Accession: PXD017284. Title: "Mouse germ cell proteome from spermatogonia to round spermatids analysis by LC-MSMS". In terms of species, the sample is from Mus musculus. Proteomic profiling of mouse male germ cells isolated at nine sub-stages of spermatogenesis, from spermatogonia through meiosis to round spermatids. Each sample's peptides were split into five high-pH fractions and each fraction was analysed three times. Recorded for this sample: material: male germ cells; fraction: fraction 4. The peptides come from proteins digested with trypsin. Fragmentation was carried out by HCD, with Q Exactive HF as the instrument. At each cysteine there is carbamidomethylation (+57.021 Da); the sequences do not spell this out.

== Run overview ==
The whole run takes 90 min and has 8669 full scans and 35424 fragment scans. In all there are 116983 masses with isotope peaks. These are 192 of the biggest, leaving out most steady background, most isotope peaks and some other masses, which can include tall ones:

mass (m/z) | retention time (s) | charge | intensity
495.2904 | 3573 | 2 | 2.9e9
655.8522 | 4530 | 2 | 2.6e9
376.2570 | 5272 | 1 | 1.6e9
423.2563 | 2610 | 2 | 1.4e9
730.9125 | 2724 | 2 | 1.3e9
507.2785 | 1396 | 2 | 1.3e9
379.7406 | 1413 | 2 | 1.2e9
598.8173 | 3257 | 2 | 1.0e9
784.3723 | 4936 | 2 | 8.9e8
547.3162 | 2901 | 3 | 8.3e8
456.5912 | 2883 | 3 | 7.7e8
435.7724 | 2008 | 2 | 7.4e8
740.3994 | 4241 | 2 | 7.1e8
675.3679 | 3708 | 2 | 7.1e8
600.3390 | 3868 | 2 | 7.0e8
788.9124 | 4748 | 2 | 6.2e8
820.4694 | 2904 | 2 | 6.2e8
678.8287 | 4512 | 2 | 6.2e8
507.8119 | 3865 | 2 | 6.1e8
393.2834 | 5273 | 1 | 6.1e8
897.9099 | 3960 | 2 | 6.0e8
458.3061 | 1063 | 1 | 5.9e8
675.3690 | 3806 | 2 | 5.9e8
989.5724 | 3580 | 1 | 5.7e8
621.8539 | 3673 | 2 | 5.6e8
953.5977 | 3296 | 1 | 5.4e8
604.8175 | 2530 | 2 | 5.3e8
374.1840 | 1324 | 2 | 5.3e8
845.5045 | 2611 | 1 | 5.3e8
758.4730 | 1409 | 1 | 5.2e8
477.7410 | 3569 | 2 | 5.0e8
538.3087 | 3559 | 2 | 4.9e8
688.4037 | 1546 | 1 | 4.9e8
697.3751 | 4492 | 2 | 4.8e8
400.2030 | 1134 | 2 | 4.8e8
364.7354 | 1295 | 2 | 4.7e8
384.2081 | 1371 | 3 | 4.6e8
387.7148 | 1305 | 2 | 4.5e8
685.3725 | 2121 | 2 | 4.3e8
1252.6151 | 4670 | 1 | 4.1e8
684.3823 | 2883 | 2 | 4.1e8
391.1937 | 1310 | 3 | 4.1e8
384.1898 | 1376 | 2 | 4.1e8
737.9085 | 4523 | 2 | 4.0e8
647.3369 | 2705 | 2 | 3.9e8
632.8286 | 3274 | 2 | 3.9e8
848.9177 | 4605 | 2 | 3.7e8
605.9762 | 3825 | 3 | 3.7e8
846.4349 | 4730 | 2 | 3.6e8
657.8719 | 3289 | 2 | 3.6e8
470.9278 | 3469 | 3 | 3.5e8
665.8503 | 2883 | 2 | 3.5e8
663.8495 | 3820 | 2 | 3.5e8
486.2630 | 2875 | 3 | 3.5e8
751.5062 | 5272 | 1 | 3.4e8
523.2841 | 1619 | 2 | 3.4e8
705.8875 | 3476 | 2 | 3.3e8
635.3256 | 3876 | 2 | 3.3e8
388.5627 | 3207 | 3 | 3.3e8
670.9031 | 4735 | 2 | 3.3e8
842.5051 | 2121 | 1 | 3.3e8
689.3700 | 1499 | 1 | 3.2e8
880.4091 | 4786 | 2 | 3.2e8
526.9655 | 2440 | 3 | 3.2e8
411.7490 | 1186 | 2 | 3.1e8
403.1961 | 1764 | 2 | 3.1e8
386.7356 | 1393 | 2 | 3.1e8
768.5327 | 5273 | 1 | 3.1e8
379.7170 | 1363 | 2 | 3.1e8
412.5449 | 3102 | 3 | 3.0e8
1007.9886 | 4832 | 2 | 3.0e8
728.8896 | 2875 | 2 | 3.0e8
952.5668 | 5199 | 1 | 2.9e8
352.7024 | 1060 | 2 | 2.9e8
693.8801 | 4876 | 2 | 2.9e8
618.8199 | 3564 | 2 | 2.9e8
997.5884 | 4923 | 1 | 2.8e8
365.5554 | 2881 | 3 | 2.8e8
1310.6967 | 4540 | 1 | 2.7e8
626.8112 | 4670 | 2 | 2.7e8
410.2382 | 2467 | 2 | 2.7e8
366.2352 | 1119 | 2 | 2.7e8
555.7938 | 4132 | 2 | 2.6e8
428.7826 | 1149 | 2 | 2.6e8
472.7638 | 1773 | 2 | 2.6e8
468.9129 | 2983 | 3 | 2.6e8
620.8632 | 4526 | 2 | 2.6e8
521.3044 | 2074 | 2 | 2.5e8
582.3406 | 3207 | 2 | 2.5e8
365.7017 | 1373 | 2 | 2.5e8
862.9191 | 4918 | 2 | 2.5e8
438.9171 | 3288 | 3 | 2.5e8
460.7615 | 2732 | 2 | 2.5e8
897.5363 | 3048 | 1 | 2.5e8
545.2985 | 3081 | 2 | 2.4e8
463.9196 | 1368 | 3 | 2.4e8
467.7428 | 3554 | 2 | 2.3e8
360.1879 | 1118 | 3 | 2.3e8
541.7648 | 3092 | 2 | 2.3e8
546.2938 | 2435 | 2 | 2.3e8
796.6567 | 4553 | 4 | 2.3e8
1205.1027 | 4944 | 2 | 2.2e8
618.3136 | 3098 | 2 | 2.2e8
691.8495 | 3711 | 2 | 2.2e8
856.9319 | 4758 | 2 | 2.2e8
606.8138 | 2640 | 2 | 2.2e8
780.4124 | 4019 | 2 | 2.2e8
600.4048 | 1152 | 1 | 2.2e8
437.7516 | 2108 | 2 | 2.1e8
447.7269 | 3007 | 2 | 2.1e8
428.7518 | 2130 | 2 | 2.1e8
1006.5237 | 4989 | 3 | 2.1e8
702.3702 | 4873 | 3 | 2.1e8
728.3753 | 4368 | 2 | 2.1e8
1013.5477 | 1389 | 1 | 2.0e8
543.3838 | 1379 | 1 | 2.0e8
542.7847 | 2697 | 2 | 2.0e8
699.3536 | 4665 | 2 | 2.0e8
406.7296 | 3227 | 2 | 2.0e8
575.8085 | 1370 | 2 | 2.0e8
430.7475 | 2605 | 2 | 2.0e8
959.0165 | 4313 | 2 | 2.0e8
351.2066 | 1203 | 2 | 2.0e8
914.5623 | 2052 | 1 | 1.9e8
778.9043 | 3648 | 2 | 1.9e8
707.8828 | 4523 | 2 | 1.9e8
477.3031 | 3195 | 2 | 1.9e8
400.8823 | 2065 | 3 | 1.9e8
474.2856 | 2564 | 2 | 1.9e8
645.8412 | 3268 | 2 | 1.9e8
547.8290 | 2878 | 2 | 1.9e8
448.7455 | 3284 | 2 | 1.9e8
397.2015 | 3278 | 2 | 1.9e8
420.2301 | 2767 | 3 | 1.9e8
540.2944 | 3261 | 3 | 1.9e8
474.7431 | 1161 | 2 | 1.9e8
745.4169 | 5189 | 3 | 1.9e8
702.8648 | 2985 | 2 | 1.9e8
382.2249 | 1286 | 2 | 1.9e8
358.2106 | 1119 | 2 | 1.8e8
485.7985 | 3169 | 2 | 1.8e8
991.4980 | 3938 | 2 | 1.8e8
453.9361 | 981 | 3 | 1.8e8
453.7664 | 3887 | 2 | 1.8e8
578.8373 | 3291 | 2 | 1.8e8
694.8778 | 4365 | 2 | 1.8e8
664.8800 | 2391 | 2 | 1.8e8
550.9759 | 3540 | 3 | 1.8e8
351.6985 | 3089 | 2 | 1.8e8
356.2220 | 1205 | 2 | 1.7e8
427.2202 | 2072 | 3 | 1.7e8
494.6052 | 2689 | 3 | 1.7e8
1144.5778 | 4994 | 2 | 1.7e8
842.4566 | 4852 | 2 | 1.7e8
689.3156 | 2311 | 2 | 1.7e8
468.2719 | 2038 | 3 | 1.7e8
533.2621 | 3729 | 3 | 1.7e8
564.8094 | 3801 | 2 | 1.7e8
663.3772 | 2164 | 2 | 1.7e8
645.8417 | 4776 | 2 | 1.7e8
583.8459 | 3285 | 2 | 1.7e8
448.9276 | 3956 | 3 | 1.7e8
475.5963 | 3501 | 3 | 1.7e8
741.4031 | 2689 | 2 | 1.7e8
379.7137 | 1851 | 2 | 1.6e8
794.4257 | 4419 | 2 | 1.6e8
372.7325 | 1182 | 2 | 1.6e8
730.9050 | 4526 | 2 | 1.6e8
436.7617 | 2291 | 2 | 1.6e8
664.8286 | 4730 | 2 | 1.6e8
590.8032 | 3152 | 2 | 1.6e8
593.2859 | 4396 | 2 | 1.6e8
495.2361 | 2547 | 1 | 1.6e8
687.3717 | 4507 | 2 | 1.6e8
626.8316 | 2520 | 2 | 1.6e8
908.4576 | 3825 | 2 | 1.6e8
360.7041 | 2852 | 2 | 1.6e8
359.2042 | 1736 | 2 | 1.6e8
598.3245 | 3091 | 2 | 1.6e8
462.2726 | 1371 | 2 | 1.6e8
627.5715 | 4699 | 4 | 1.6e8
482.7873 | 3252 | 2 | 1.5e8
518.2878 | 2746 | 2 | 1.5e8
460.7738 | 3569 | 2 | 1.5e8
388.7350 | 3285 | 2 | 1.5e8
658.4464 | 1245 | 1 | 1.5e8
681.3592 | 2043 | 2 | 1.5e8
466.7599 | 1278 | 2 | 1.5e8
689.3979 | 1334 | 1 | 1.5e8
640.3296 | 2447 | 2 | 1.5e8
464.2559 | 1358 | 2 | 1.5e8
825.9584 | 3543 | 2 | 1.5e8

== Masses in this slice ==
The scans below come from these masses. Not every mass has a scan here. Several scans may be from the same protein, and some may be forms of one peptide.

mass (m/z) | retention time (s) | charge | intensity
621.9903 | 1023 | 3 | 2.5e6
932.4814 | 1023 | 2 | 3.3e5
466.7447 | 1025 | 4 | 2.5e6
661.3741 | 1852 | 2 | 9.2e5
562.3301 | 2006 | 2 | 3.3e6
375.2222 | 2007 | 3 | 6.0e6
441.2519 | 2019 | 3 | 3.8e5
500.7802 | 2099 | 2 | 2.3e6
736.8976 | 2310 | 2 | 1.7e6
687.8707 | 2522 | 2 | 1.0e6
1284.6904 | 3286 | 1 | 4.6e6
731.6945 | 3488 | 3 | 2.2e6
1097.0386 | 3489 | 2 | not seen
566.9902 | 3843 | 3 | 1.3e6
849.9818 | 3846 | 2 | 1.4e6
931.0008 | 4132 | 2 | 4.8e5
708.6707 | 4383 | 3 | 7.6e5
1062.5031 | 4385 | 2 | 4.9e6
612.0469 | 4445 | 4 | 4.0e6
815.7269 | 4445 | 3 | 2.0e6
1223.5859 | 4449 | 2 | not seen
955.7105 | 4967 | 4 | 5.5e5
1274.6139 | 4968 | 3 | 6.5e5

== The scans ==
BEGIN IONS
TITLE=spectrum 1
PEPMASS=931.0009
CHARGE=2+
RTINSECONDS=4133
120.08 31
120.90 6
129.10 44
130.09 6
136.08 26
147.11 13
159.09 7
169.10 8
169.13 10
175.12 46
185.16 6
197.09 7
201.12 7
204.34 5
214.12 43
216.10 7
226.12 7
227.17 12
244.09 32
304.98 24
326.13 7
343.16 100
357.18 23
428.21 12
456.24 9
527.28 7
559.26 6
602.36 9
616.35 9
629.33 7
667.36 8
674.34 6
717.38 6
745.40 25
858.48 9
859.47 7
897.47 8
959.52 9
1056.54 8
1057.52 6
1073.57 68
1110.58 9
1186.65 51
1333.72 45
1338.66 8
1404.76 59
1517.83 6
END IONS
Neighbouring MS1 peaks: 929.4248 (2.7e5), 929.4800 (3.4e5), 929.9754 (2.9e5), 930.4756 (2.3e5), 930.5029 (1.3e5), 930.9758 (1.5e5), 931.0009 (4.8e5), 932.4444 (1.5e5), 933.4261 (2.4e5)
Candidates, best first:
- VNEIAFINTLEAQNKR with an M+1 precursor | 0.99
From: S phase cyclin A-associated protein in the ER (Scaper, F8VQ70)
Peak assignments: 120.08 imm(F), 175.12 y(1), 197.09 b(2)-NH3, 214.12 b(2), 216.10 int NT, 244.09 int NE, 326.13 b(3)-NH3, 343.16 b(3), 357.18 int NEI, 428.21 int NEIA, 456.24 b(4), 527.28 b(5), 616.35 y(5), 667.36 y(11)^2, 674.34 b(6), 745.40 y(6), 858.48 y(7), 959.52 y(8), 1056.54 y(9)-NH3, 1073.57 y(9), 1186.65 y(10), 1333.72 y(11), 1404.76 y(12), 1517.83 y(13)

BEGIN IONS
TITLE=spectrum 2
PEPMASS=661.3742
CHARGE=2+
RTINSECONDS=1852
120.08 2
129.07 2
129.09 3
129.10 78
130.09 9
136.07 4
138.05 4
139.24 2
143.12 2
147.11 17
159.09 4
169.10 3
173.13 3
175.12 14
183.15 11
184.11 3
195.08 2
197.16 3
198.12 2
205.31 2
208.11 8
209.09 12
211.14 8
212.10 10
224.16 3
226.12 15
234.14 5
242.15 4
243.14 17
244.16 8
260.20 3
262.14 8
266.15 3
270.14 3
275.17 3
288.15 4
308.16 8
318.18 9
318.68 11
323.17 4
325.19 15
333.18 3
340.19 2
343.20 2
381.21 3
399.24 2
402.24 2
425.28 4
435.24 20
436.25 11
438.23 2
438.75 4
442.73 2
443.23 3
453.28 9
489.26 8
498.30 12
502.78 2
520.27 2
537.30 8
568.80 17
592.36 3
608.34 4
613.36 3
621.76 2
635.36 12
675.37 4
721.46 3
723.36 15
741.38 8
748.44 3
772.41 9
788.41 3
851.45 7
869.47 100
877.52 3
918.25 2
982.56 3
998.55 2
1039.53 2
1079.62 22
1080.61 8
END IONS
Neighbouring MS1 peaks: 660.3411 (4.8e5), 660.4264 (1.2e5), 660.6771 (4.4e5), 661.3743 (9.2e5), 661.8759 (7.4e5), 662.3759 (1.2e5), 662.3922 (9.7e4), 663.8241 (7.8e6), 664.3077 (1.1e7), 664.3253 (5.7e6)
Candidates, best first:
- KNPLPPSVGVADK | 0.99
From: SERPINE1 mRNA-binding protein 1 (Serbp1, Q9CY58)
Peak assignments: 129.10 y(1)-H2O, 130.09 y(1)-NH3, 147.11 y(1), 183.15 int PL-CO, 184.11 int NP-CO, 211.14 int PL, 212.10 int NP, 226.12 b(2)-NH3, 243.14 b(2), 262.14 y(2), 323.17 b(3)-NH3, 325.19 int NPL, 333.18 y(3), 340.19 b(3), 343.20 int SVGV, 381.21 int PPSV, 425.28 a(4), 435.24 y(9)^2, 436.25 b(4)-NH3, 438.23 int PPSVG, 453.28 b(4), 489.26 y(5), 537.30 int PPSVGV, 675.37 y(7), 772.41 y(8), 851.45 y(9)-H2O, 869.47 y(9), 982.56 y(10), 1079.62 y(11)

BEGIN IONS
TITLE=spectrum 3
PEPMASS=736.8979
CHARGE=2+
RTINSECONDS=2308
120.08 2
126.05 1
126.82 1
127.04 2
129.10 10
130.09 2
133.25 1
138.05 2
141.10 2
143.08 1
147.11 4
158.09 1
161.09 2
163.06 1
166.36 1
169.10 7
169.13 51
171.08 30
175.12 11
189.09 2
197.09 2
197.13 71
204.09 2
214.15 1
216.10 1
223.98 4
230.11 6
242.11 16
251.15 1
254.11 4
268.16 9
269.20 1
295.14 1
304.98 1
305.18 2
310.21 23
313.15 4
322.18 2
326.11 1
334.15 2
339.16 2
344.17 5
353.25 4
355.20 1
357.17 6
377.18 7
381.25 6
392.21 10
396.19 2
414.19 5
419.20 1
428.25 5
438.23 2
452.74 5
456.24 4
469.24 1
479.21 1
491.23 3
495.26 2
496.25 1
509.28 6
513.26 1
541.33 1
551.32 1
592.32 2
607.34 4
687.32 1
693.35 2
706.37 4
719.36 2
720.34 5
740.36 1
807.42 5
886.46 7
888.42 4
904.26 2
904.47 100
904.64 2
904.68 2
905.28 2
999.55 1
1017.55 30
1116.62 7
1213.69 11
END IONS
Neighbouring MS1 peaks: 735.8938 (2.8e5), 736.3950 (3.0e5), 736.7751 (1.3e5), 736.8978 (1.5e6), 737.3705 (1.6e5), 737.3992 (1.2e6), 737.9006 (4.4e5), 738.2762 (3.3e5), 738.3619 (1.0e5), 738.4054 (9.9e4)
Candidates, best first:
- STAPVLPTNTVSSAK | 0.99
From: Myocardin-related transcription factor B (Mrtfb, P59759)
Peak assignments: 129.10 y(1)-H2O, 130.09 y(1)-NH3, 141.10 int AP-CO, 147.11 y(1), 161.09 a(2), 169.10 int AP, 169.13 int PV-CO, 171.08 b(2)-H2O, 189.09 b(2), 197.13 int PV, 216.10 int TN, 242.11 b(3)-H2O, 268.16 int APV, 295.14 int PTN-H2O, 305.18 y(3), 310.21 int PVL, 313.15 int PTN, 339.16 b(4)-H2O, 357.17 b(4), 381.25 int APVL, 392.21 y(4), 414.19 int PTNT, 428.25 a(5), 438.23 b(5)-H2O, 452.74 y(9)^2, 456.24 b(5), 509.28 y(10)^2, 513.26 int PTNTV, 551.32 b(6)-H2O, 592.32 y(6), 607.34 y(12)^2, 706.37 y(7), 807.42 y(8), 886.46 y(9)-H2O, 904.47 y(9), 999.55 y(10)-H2O, 1017.55 y(10), 1116.62 y(11), 1213.69 y(12)

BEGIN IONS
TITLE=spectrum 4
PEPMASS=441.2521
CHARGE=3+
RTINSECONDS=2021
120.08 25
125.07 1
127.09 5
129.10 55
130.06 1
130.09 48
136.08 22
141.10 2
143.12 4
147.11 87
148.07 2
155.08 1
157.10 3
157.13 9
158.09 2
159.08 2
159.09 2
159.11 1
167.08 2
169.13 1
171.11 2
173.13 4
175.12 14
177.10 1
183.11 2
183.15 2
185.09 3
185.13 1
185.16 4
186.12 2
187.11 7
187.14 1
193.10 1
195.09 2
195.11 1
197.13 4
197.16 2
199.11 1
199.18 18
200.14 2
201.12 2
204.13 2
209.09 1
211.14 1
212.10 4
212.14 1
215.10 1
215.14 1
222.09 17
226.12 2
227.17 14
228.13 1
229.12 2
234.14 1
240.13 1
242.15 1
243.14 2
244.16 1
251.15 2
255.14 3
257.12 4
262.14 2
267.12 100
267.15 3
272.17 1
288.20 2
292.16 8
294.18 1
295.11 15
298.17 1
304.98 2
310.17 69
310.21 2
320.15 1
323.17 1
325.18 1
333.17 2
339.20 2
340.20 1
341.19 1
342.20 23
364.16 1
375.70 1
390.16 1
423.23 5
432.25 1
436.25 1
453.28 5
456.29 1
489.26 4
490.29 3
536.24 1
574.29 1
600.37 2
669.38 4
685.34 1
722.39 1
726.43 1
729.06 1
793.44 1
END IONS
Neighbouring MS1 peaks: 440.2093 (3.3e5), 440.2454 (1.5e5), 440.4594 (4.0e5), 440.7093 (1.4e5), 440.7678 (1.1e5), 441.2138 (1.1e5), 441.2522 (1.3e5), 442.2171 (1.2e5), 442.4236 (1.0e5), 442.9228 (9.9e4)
The same neutral mass as scan 2, in a different charge state, but 3 min later. The peaks in common include scan 2's b(2), b(3), b(4), y(1), y(2), y(3) and y(5).
Candidates, best first:
- KNPLPPSVGVADK | 0.99
From: SERPINE1 mRNA-binding protein 1 (Serbp1, Q9CY58)
Peak assignments: 129.10 y(1)-H2O, 130.09 y(1)-NH3, 147.11 y(1), 226.12 b(2)-NH3, 228.13 int GVA, 243.14 b(2), 262.14 y(2), 323.17 b(3)-NH3, 325.18 int NPL, 333.17 y(3), 340.20 b(3), 432.25 y(4), 436.25 b(4)-NH3, 453.28 b(4), 489.26 y(5)

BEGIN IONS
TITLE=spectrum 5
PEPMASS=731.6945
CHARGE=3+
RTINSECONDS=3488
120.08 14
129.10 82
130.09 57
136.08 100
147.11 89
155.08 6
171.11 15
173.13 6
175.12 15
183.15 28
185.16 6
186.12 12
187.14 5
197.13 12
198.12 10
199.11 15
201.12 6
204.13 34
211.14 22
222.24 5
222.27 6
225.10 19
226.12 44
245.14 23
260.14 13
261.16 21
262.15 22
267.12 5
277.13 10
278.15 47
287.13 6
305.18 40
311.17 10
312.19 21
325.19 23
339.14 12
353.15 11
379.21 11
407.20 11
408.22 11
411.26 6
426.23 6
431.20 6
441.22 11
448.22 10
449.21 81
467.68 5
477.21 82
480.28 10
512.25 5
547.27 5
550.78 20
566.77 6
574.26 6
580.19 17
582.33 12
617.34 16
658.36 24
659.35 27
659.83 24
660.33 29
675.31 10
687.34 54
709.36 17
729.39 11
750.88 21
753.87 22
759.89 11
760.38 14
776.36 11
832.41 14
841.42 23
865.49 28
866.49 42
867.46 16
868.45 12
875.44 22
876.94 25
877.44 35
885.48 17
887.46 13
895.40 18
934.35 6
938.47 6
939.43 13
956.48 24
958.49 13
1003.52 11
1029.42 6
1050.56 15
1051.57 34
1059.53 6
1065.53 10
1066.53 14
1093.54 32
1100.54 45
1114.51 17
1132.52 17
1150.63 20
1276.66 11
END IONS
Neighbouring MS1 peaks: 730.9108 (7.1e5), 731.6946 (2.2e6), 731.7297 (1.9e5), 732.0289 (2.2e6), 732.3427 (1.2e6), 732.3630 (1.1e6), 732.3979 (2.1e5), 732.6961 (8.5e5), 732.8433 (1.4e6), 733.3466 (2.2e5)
Candidates, best first:
- [-17.0265]-QLDHPLPTAHPQVTYAYMK | 0.99
From: Serine/threonine-protein kinase mTOR (Mtor, Q9JLN9)
Peak assignments: 129.10 y(1)-H2O, 130.09 y(1)-NH3, 136.08 imm(Y), 147.11 y(1), 197.13 a(2), 260.14 y(2)-H2O, 278.15 y(2), 312.19 int LPT, 325.19 int PQV, 407.20 int PTAH, 426.23 int PQVT, 441.22 y(3), 449.21 a(4), 477.21 b(4), 480.28 int PLPTA, 512.25 y(4), 547.27 b(10)^2, 550.78 y(9)^2, 574.26 b(5), 617.34 int PLPTAH, 659.35 a(6), 659.83 b(12)^2, 660.33 int PQVTYA, 675.31 y(5), 687.34 b(6), 709.36 b(13)^2, 750.88 b(14)-H2O^2, 753.87 y(13)^2, 759.89 b(14)^2, 760.38 b(14)^2 M+1, 776.36 y(6), 832.41 b(15)-H2O^2, 841.42 b(15)^2, 875.44 y(7), 876.94 b(16)^2, 877.44 b(16)^2 M+1, 938.47 b(9)-H2O, 956.48 b(9), 1093.54 b(10), 1100.54 y(9)

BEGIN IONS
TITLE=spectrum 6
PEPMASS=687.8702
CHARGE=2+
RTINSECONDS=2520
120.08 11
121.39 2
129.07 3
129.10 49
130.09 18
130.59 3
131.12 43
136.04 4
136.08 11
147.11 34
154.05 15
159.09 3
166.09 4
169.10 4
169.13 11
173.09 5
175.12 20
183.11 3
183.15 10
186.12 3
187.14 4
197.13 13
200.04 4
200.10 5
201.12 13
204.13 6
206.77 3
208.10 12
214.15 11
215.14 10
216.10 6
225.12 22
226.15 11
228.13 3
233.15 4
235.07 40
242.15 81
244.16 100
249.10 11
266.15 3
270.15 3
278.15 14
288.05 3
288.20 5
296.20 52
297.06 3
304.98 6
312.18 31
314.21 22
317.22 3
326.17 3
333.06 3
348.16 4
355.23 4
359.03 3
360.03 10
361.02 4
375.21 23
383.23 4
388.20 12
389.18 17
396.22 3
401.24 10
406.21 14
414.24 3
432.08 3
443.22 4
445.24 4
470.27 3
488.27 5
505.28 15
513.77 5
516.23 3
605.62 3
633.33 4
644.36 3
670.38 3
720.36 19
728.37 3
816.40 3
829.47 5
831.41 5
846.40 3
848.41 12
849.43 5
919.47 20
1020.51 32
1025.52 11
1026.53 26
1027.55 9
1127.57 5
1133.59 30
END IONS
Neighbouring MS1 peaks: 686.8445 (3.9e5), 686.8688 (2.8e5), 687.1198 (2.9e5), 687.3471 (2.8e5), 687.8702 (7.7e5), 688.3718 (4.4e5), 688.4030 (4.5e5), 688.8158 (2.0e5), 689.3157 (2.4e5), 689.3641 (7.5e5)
Candidates, best first:
- LQLTAQSQVQMK | 0.99
From: Menin (Men1, O88559)
Peak assignments: 129.10 y(1)-H2O, 130.09 y(1)-NH3, 147.11 y(1), 214.15 a(2), 225.12 b(2)-NH3, 242.15 b(2), 278.15 y(2), 355.23 b(3), 388.20 y(3)-H2O, 389.18 y(3)-NH3, 406.21 y(3), 414.24 int QLTA, 505.28 y(4), 633.33 y(5), 720.36 y(6), 831.41 y(7)-NH3, 848.41 y(7), 919.47 y(8), 1020.51 y(9), 1133.59 y(10)

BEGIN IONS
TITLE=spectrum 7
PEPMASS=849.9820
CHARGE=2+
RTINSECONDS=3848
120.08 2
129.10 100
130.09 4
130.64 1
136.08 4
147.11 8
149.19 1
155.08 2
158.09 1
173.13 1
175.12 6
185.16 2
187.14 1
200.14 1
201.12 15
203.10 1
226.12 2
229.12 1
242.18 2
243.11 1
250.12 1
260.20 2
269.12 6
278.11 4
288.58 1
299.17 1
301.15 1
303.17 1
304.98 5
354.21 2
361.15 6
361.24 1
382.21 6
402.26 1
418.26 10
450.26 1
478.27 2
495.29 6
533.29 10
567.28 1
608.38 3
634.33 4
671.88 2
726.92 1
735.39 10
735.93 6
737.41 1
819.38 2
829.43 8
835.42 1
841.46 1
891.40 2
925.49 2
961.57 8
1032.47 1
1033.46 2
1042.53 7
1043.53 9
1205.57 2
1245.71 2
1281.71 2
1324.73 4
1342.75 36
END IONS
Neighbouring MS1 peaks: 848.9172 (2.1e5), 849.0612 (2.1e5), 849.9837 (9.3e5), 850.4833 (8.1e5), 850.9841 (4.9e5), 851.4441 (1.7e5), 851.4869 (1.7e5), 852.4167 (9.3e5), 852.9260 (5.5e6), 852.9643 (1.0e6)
Candidates, best first:
- DIKPGNLLLTTN[+0.9840]GTLK | 0.99
From: Serine/threonine-protein kinase STK11 (Stk11, Q9WTK7)
Peak assignments: 129.10 y(1)-H2O, 130.09 y(1)-NH3, 147.11 y(1), 201.12 a(2), 229.12 b(2), 242.18 y(2)-H2O, 260.20 y(2), 269.12 int PGN, 361.24 y(3), 382.21 int PGNL, 418.26 y(4), 495.29 int PGNLL, 533.29 y(5), 608.38 int PGNLLL, 634.33 y(6), 671.88 y(13)^2, 726.92 y(14)-H2O^2, 735.39 y(7), 735.93 y(14)^2, 841.46 prec-NH3^2, 961.57 y(9), 1245.71 y(12), 1281.71 b(12), 1324.73 y(13)-H2O, 1342.75 y(13)

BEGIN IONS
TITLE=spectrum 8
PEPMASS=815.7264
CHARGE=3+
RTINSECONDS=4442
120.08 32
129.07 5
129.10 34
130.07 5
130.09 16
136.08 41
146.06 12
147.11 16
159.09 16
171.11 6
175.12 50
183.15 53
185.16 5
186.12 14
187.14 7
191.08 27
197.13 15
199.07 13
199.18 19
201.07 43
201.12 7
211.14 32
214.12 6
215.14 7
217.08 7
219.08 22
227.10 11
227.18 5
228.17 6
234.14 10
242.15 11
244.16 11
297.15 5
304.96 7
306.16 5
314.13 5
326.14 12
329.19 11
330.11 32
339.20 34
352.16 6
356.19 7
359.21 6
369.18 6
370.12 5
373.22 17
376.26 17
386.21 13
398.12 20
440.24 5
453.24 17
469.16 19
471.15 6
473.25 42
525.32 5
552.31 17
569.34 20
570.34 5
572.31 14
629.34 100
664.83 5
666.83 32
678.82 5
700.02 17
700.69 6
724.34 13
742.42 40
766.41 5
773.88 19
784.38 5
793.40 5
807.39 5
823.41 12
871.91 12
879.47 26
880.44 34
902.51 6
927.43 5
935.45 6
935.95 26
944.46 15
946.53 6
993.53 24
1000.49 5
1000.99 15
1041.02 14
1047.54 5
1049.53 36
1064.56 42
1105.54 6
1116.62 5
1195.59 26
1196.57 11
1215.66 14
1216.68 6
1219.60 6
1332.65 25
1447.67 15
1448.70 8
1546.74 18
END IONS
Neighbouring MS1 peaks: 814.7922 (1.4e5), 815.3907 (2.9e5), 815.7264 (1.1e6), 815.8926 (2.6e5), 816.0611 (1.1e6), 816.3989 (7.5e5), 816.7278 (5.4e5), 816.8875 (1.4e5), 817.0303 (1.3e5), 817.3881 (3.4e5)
Candidates, best first:
- MSEPLQNVVDHMANHLGVSPNR | 0.99
From: NFATC2-interacting protein (Nfatc2ip, O09130)
Peak assignments: 171.11 int LG, 175.12 y(1), 183.15 int PL-CO, 186.12 int NV-CO, 191.08 a(2), 199.07 int SE-H2O, 201.07 b(2)-H2O, 211.14 int PL, 214.12 int NV, 217.08 int SE, 219.08 b(2), 227.10 int EP, 242.15 int LQ, 314.13 int SEP, 330.11 b(3)-H2O, 339.20 int PLQ, 352.16 int VDH, 356.19 int LQN, 369.18 y(3)-NH3, 386.21 y(3), 440.24 y(8)^2, 453.24 int PLQN, 473.25 y(4), 552.31 int PLQNV, 572.31 y(5), 629.34 y(6), 666.83 y(12)^2, 700.02 y(19)^3, 724.34 y(13)^2, 742.42 y(7), 773.88 y(14)^2, 823.41 y(15)^2, 871.91 y(16)-NH3^2, 879.47 y(8), 880.44 y(16)^2, 935.45 y(17)-H2O^2, 935.95 y(17)-NH3^2, 944.46 y(17)^2, 993.53 y(9), 1000.99 y(18)^2, 1041.02 y(19)-NH3^2, 1047.54 y(10)-NH3, 1049.53 y(19)^2, 1064.56 y(10), 1105.54 y(20)-NH3^2, 1195.59 y(11), 1332.65 y(12), 1447.67 y(13), 1546.74 y(14)

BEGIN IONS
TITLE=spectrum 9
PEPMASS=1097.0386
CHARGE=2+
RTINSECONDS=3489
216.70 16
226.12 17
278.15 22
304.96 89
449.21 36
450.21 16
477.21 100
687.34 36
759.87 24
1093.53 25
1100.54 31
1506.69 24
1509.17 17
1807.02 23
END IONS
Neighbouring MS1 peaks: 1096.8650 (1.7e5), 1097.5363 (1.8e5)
Same neutral mass as scan 5, in a different charge state and at about the same time. Shared peaks include scan 5's b(4), b(6), b(10), b(14)^2, y(2) and y(9).
Candidates, best first:
- [-17.0265]-QLDHPLPTAHPQVTYAYMK | 0.90
From: Serine/threonine-protein kinase mTOR (Mtor, Q9JLN9)
Peak assignments: 226.12 int PQ, 278.15 y(2), 477.21 b(4), 687.34 b(6), 759.87 b(14)^2, 1093.53 b(10), 1100.54 y(9)

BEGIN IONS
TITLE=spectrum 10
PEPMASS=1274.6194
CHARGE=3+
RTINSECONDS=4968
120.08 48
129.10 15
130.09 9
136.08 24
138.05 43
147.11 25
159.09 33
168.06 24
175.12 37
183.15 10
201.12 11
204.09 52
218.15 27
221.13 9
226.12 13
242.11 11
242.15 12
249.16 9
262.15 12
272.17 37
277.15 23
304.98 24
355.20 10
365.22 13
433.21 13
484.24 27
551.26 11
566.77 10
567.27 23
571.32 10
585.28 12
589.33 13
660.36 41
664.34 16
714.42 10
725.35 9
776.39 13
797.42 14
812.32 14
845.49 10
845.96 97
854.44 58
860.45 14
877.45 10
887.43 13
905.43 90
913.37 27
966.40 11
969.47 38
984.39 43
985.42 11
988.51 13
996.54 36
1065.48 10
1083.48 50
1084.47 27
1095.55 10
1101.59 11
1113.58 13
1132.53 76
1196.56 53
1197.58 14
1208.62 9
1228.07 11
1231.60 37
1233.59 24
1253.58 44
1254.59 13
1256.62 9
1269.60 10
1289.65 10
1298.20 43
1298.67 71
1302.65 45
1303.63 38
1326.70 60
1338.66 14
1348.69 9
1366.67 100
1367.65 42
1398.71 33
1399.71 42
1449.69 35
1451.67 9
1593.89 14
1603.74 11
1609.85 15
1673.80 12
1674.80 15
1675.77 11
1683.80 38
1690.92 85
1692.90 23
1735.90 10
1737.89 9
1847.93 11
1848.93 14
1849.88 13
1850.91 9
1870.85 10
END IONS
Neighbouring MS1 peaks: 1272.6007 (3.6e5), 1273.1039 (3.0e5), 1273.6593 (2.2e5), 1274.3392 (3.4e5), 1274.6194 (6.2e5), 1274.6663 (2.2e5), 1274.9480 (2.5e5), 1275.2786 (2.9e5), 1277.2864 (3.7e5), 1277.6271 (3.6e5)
Candidates, best first:
- VEMEDAHTAVIGLPSGLETWSFFAVYDGHAGSQVAK with an M+2 precursor | 0.90
From: Protein phosphatase 1A (Ppm1a, P49443)
Peak assignments: 120.08 imm(F), 129.10 y(1)-H2O, 130.09 y(1)-NH3, 136.08 imm(Y), 147.11 y(1), 159.09 imm(W), 201.12 a(2), 218.15 y(2), 242.11 int PSG, 355.20 int GLPS, 484.24 int PSGLE, 566.77 y(11)^2, 567.27 y(11)^2 M+1, 571.32 y(6)-H2O, 585.28 int PSGLET, 589.33 y(6), 660.36 y(7), 725.35 y(14)^2, 797.42 y(8), 812.32 b(7), 854.44 y(9), 913.37 b(8), 966.40 b(9)-H2O, 969.47 y(10), 984.39 b(9), 1083.48 b(10), 1132.53 y(11), 1196.56 b(11), 1231.60 y(12), 1253.58 b(12), 1302.65 y(13), 1303.63 y(25)-H2O^2, 1338.66 a(13), 1366.67 b(13), 1449.69 y(14), 1683.80 y(16), 1849.88 b(18)

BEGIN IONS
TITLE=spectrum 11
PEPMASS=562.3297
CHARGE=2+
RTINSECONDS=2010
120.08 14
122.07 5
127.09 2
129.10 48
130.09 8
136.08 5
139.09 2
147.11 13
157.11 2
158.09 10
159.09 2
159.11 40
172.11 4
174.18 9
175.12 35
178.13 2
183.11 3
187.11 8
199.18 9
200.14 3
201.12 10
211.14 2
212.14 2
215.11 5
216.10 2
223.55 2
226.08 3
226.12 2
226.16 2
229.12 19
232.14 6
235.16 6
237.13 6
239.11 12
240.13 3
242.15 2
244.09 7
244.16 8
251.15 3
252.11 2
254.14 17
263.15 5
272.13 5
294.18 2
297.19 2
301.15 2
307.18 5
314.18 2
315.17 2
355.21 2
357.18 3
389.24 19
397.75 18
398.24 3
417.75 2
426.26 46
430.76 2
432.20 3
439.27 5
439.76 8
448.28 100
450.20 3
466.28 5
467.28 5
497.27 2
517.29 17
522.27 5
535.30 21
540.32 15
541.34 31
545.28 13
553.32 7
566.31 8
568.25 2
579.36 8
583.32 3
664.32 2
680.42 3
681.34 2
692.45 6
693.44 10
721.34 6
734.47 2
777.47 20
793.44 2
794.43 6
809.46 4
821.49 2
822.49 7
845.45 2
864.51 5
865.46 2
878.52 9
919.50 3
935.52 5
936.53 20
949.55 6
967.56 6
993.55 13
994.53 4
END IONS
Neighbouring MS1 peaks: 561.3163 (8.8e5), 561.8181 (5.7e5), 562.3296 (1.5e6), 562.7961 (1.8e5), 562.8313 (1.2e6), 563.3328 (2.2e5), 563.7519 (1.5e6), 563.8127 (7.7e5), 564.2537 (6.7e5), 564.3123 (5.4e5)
Candidates, best first:
- IDTPRPLVGR | 0.95
From: Serine/threonine-protein kinase mTOR (Mtor, Q9JLN9)
Peak assignments: 157.11 y(1)-H2O, 158.09 y(1)-NH3, 175.12 y(1), 201.12 a(2), 215.11 y(2)-NH3, 229.12 b(2), 232.14 y(2), 314.18 y(3)-NH3, 355.21 int TPR, 389.24 y(7)-NH3^2, 397.75 y(7)^2, 439.27 y(8)-H2O^2, 439.76 y(8)-NH3^2, 448.28 y(8)^2, 497.27 y(9)-NH3^2, 541.34 y(5), 553.32 prec-H2O^2, 583.32 b(5), 680.42 y(6)-NH3, 777.47 y(7)-NH3, 878.52 y(8)-NH3, 949.55 b(9), 993.55 y(9)-NH3

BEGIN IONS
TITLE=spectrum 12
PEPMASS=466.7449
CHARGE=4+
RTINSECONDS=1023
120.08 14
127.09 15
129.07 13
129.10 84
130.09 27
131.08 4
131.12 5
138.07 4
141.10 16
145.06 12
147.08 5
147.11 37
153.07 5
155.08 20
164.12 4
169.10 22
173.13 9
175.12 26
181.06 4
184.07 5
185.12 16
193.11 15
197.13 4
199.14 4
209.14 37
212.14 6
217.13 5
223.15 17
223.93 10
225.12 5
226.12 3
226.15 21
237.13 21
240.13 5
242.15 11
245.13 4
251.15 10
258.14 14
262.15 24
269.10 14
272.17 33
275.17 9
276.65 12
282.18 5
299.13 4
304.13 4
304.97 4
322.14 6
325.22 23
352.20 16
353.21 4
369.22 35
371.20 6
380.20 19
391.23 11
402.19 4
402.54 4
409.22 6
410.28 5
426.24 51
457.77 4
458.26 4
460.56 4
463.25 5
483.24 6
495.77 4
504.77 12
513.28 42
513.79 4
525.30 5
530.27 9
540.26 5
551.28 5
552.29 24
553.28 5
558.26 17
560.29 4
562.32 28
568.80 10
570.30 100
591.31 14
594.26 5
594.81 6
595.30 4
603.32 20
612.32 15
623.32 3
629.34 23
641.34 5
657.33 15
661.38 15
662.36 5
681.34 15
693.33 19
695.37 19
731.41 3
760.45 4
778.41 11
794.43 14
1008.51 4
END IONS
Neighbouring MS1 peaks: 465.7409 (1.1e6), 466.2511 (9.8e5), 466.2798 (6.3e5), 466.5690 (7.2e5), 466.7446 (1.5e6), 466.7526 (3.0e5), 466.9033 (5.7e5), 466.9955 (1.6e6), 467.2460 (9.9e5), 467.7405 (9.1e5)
Candidates, best first:
- KPALDKGPGSGQSAGSGPPR | 0.99
From: Menin (Men1, O88559)
Peak assignments: 175.12 y(1), 185.12 y(3)^2, 197.13 b(4)-NH3^2, 226.15 b(2), 272.17 y(2), 276.65 y(6)-H2O^2, 282.18 int PAL, 299.13 int GPGS, 352.20 y(3)-NH3, 369.22 y(3), 409.22 y(4)-NH3, 410.28 b(4), 426.24 y(4), 495.77 b(11)-H2O^2, 525.30 b(5), 552.29 y(6)-H2O, 560.29 b(12)-NH3^2, 568.80 b(12)^2, 570.30 y(6), 603.32 b(13)-H2O^2, 612.32 b(13)^2, 623.32 y(7)-H2O, 641.34 y(7)

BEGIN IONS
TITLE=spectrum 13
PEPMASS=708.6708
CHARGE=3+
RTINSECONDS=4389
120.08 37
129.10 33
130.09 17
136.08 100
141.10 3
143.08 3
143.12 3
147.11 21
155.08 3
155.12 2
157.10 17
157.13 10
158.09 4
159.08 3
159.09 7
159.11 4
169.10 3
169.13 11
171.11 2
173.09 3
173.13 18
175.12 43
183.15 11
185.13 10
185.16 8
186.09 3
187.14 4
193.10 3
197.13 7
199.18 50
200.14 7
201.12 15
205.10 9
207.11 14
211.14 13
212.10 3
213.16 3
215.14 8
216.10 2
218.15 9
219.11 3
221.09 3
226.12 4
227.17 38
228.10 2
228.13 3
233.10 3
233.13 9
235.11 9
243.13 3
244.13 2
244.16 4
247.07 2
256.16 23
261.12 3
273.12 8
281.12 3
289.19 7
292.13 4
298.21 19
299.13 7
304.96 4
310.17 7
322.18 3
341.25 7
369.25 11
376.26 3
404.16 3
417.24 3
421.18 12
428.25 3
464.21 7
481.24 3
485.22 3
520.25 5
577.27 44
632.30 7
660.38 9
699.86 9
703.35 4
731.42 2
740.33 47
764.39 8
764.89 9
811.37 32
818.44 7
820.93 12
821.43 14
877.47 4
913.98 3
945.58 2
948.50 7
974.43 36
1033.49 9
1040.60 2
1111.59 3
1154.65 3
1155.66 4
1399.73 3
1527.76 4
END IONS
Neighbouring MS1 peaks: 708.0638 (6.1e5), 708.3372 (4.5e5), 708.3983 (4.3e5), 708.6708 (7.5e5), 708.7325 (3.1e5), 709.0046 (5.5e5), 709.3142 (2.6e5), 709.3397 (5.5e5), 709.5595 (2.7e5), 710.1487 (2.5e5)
Candidates, best first:
- ISGTAFSVGSGSVYAYGVMDR | 0.90
From: Proteasome subunit beta type-5 (Psmb5, O55234)
Peak assignments: 120.08 imm(F), 136.08 imm(Y), 158.09 y(1)-NH3, 173.13 a(2), 175.12 y(1), 201.12 b(2), 226.12 int SVG-H2O, 244.13 int SVG, 273.12 y(2)-NH3, 292.13 int AYG, 404.16 y(3)-NH3, 421.18 y(3), 520.25 y(4), 577.27 y(5), 740.33 y(6), 811.37 y(7), 974.43 y(8), 1033.49 b(12)-H2O

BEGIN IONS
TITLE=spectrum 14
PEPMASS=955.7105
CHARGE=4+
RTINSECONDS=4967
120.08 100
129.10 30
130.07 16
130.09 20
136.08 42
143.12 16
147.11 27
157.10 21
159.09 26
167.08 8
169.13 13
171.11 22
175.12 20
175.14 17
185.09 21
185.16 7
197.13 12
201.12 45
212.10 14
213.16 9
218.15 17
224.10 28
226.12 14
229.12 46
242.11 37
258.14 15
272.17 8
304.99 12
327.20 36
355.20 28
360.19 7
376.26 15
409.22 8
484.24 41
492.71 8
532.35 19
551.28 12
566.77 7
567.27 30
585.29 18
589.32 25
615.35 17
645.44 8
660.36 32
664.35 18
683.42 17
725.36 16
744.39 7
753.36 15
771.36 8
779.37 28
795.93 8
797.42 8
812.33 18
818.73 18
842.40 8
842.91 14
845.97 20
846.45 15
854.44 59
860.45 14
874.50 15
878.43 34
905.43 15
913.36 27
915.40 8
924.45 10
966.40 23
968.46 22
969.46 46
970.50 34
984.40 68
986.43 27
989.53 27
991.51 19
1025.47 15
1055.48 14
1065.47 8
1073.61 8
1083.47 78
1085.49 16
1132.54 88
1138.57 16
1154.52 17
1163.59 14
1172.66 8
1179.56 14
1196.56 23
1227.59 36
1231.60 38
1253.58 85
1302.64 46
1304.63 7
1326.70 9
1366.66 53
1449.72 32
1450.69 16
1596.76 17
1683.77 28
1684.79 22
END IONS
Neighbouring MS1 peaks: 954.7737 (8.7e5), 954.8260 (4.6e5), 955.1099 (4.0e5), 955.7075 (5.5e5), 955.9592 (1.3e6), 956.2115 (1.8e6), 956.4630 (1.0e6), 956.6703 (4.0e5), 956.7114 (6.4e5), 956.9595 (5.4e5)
Candidates, best first:
- VEMEDAHTAVIGLPSGLETWSFFAVYDGHAGSQVAK | 0.99
From: Protein phosphatase 1A (Ppm1a, P49443)
Peak assignments: 120.08 imm(F), 129.10 y(1)-H2O, 130.09 y(1)-NH3, 136.08 imm(Y), 143.12 int AV-CO, 147.11 y(1), 157.10 int PS-CO, 159.09 imm(W), 167.08 int PS-H2O, 171.11 int AV, 185.09 int PS, 185.16 int VI-CO, 201.12 a(2), 213.16 int VI, 218.15 y(2), 224.10 int PSG-H2O, 229.12 b(2), 242.11 int PSG, 258.14 y(5)-NH3^2, 355.20 int GLPS, 409.22 int HTAV, 484.24 int PSGLE, 492.71 b(9)^2, 566.77 y(11)^2, 585.29 int PSGLET, 589.32 y(6), 660.36 y(7), 725.36 y(14)^2, 797.42 y(8), 812.33 b(7), 818.73 y(23)^3, 842.40 y(16)^2, 842.91 y(16)^2 M+1, 854.44 y(9), 913.36 b(8), 966.40 b(9)-H2O, 969.46 y(10), 984.40 b(9), 1055.48 a(10), 1065.47 b(10)-H2O, 1083.47 b(10), 1132.54 y(11), 1196.56 b(11), 1227.59 y(23)^2, 1231.60 y(12), 1253.58 b(12), 1302.64 y(13), 1366.66 b(13), 1449.72 y(14), 1596.76 y(15)

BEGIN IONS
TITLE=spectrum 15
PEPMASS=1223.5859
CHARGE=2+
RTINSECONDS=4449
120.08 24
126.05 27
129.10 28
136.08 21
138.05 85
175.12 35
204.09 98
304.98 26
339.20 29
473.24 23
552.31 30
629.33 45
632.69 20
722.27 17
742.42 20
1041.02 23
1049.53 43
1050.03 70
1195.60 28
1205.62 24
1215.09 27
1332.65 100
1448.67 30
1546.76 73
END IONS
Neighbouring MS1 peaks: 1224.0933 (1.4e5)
Candidates, best first:
- MSEPLQNVVDHMANHLGVSPNR with an M+1 precursor | 0.90
From: NFATC2-interacting protein (Nfatc2ip, O09130)
Peak assignments: 175.12 y(1), 339.20 int PLQ, 473.24 y(4), 629.33 y(6), 742.42 y(7), 1041.02 y(19)-NH3^2, 1049.53 y(19)^2, 1050.03 y(19)^2 M+1, 1195.60 y(11), 1332.65 y(12)

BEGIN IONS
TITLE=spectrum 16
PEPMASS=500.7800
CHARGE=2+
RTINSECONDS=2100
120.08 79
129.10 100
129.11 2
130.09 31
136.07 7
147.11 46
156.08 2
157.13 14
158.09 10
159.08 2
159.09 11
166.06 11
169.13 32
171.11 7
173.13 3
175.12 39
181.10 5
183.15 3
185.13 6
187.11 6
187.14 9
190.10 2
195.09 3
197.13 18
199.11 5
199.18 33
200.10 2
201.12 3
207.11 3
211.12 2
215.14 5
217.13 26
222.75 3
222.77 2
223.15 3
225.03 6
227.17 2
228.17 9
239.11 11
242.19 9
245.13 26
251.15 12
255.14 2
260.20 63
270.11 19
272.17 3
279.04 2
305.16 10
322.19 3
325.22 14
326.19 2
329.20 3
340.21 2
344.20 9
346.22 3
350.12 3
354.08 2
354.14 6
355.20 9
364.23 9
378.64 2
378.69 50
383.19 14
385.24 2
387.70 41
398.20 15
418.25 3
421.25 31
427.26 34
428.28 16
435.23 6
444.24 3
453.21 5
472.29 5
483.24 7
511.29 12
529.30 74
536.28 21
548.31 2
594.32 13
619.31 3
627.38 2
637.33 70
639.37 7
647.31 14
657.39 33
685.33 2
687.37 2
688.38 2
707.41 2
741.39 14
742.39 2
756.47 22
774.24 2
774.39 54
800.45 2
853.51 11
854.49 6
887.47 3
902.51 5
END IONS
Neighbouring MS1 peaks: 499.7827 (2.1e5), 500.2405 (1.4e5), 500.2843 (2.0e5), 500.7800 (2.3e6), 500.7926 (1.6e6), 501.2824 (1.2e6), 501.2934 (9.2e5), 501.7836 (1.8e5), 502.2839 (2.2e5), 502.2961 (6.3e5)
Candidates, best first:
- IIHTDVFR | 0.99
From: Transmembrane 9 superfamily member 1 (Tm9sf1, Q9DBU0)
Peak assignments: 120.08 imm(F), 129.11 imm(R), 158.09 y(1)-NH3, 175.12 y(1), 199.18 a(2), 227.17 b(2), 305.16 y(2)-NH3, 322.19 y(2), 346.22 b(3)-H2O, 354.14 int HTD, 364.23 b(3), 378.69 y(6)-H2O^2, 387.70 y(6)^2, 421.25 y(3), 444.24 y(7)^2, 453.21 int HTDV, 536.28 y(4), 619.31 y(5)-H2O, 637.33 y(5), 774.39 y(6), 887.47 y(7)
Probable co-eluting peptide: FPVKPGDLK (2+, m/z 500.79): 147.11 y(1), 245.13 b(2), 260.20 y(2), 344.20 b(3), 472.29 b(4), 529.30 y(5), 657.39 y(6), 741.39 b(7), 853.51 y(8)

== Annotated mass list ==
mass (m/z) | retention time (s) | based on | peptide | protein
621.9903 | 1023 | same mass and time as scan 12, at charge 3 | KPALDKGPGSGQSAGSGPPR | Men1
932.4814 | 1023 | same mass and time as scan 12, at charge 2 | KPALDKGPGSGQSAGSGPPR | Men1
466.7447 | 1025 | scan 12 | KPALDKGPGSGQSAGSGPPR | Men1
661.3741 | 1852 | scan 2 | KNPLPPSVGVADK | Serbp1
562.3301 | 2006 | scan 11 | IDTPRPLVGR | Mtor
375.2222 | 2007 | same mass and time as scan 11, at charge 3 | IDTPRPLVGR | Mtor
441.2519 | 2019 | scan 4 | KNPLPPSVGVADK | Serbp1
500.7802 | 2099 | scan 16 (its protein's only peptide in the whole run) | IIHTDVFR | Tm9sf1 (rests on one peptide)
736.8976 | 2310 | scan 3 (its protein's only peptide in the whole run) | STAPVLPTNTVSSAK | Mrtfb (rests on one peptide)
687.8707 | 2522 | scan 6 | LQLTAQSQVQMK | Men1
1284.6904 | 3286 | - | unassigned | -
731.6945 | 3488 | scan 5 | [-17.0265]-QLDHPLPTAHPQVTYAYMK | Mtor
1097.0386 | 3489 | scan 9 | [-17.0265]-QLDHPLPTAHPQVTYAYMK | Mtor
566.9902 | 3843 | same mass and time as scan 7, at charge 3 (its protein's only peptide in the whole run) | DIKPGNLLLTTN[+0.9840]GTLK | Stk11 (rests on one peptide)
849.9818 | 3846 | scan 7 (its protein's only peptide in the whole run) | DIKPGNLLLTTN[+0.9840]GTLK | Stk11 (rests on one peptide)
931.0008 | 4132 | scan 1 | VNEIAFINTLEAQNKR with an M+1 precursor | Scaper
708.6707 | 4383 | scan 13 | ISGTAFSVGSGSVYAYGVMDR | Psmb5
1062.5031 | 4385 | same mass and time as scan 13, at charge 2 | ISGTAFSVGSGSVYAYGVMDR | Psmb5
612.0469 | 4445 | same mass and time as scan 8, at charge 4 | MSEPLQNVVDHMANHLGVSPNR | Nfatc2ip
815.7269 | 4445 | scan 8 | MSEPLQNVVDHMANHLGVSPNR | Nfatc2ip
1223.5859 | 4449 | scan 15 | MSEPLQNVVDHMANHLGVSPNR with an M+1 precursor | Nfatc2ip
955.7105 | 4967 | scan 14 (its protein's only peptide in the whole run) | VEMEDAHTAVIGLPSGLETWSFFAVYDGHAGSQVAK | Ppm1a (rests on one peptide)
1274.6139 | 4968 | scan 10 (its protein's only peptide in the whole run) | VEMEDAHTAVIGLPSGLETWSFFAVYDGHAGSQVAK with an M+2 precursor | Ppm1a (rests on one peptide)

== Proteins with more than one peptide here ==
- Scans 5, 9 and 11: 2 peptides of Serine/threonine-protein kinase mTOR (Mtor, Q9JLN9). These scans cover residues 1684-1702 and 1946-1955 of its 2549 residues.
- Scans 6 and 12: 2 peptides of Menin (Men1, O88559). These scans cover residues 497-516 and 578-589 of its 611 residues.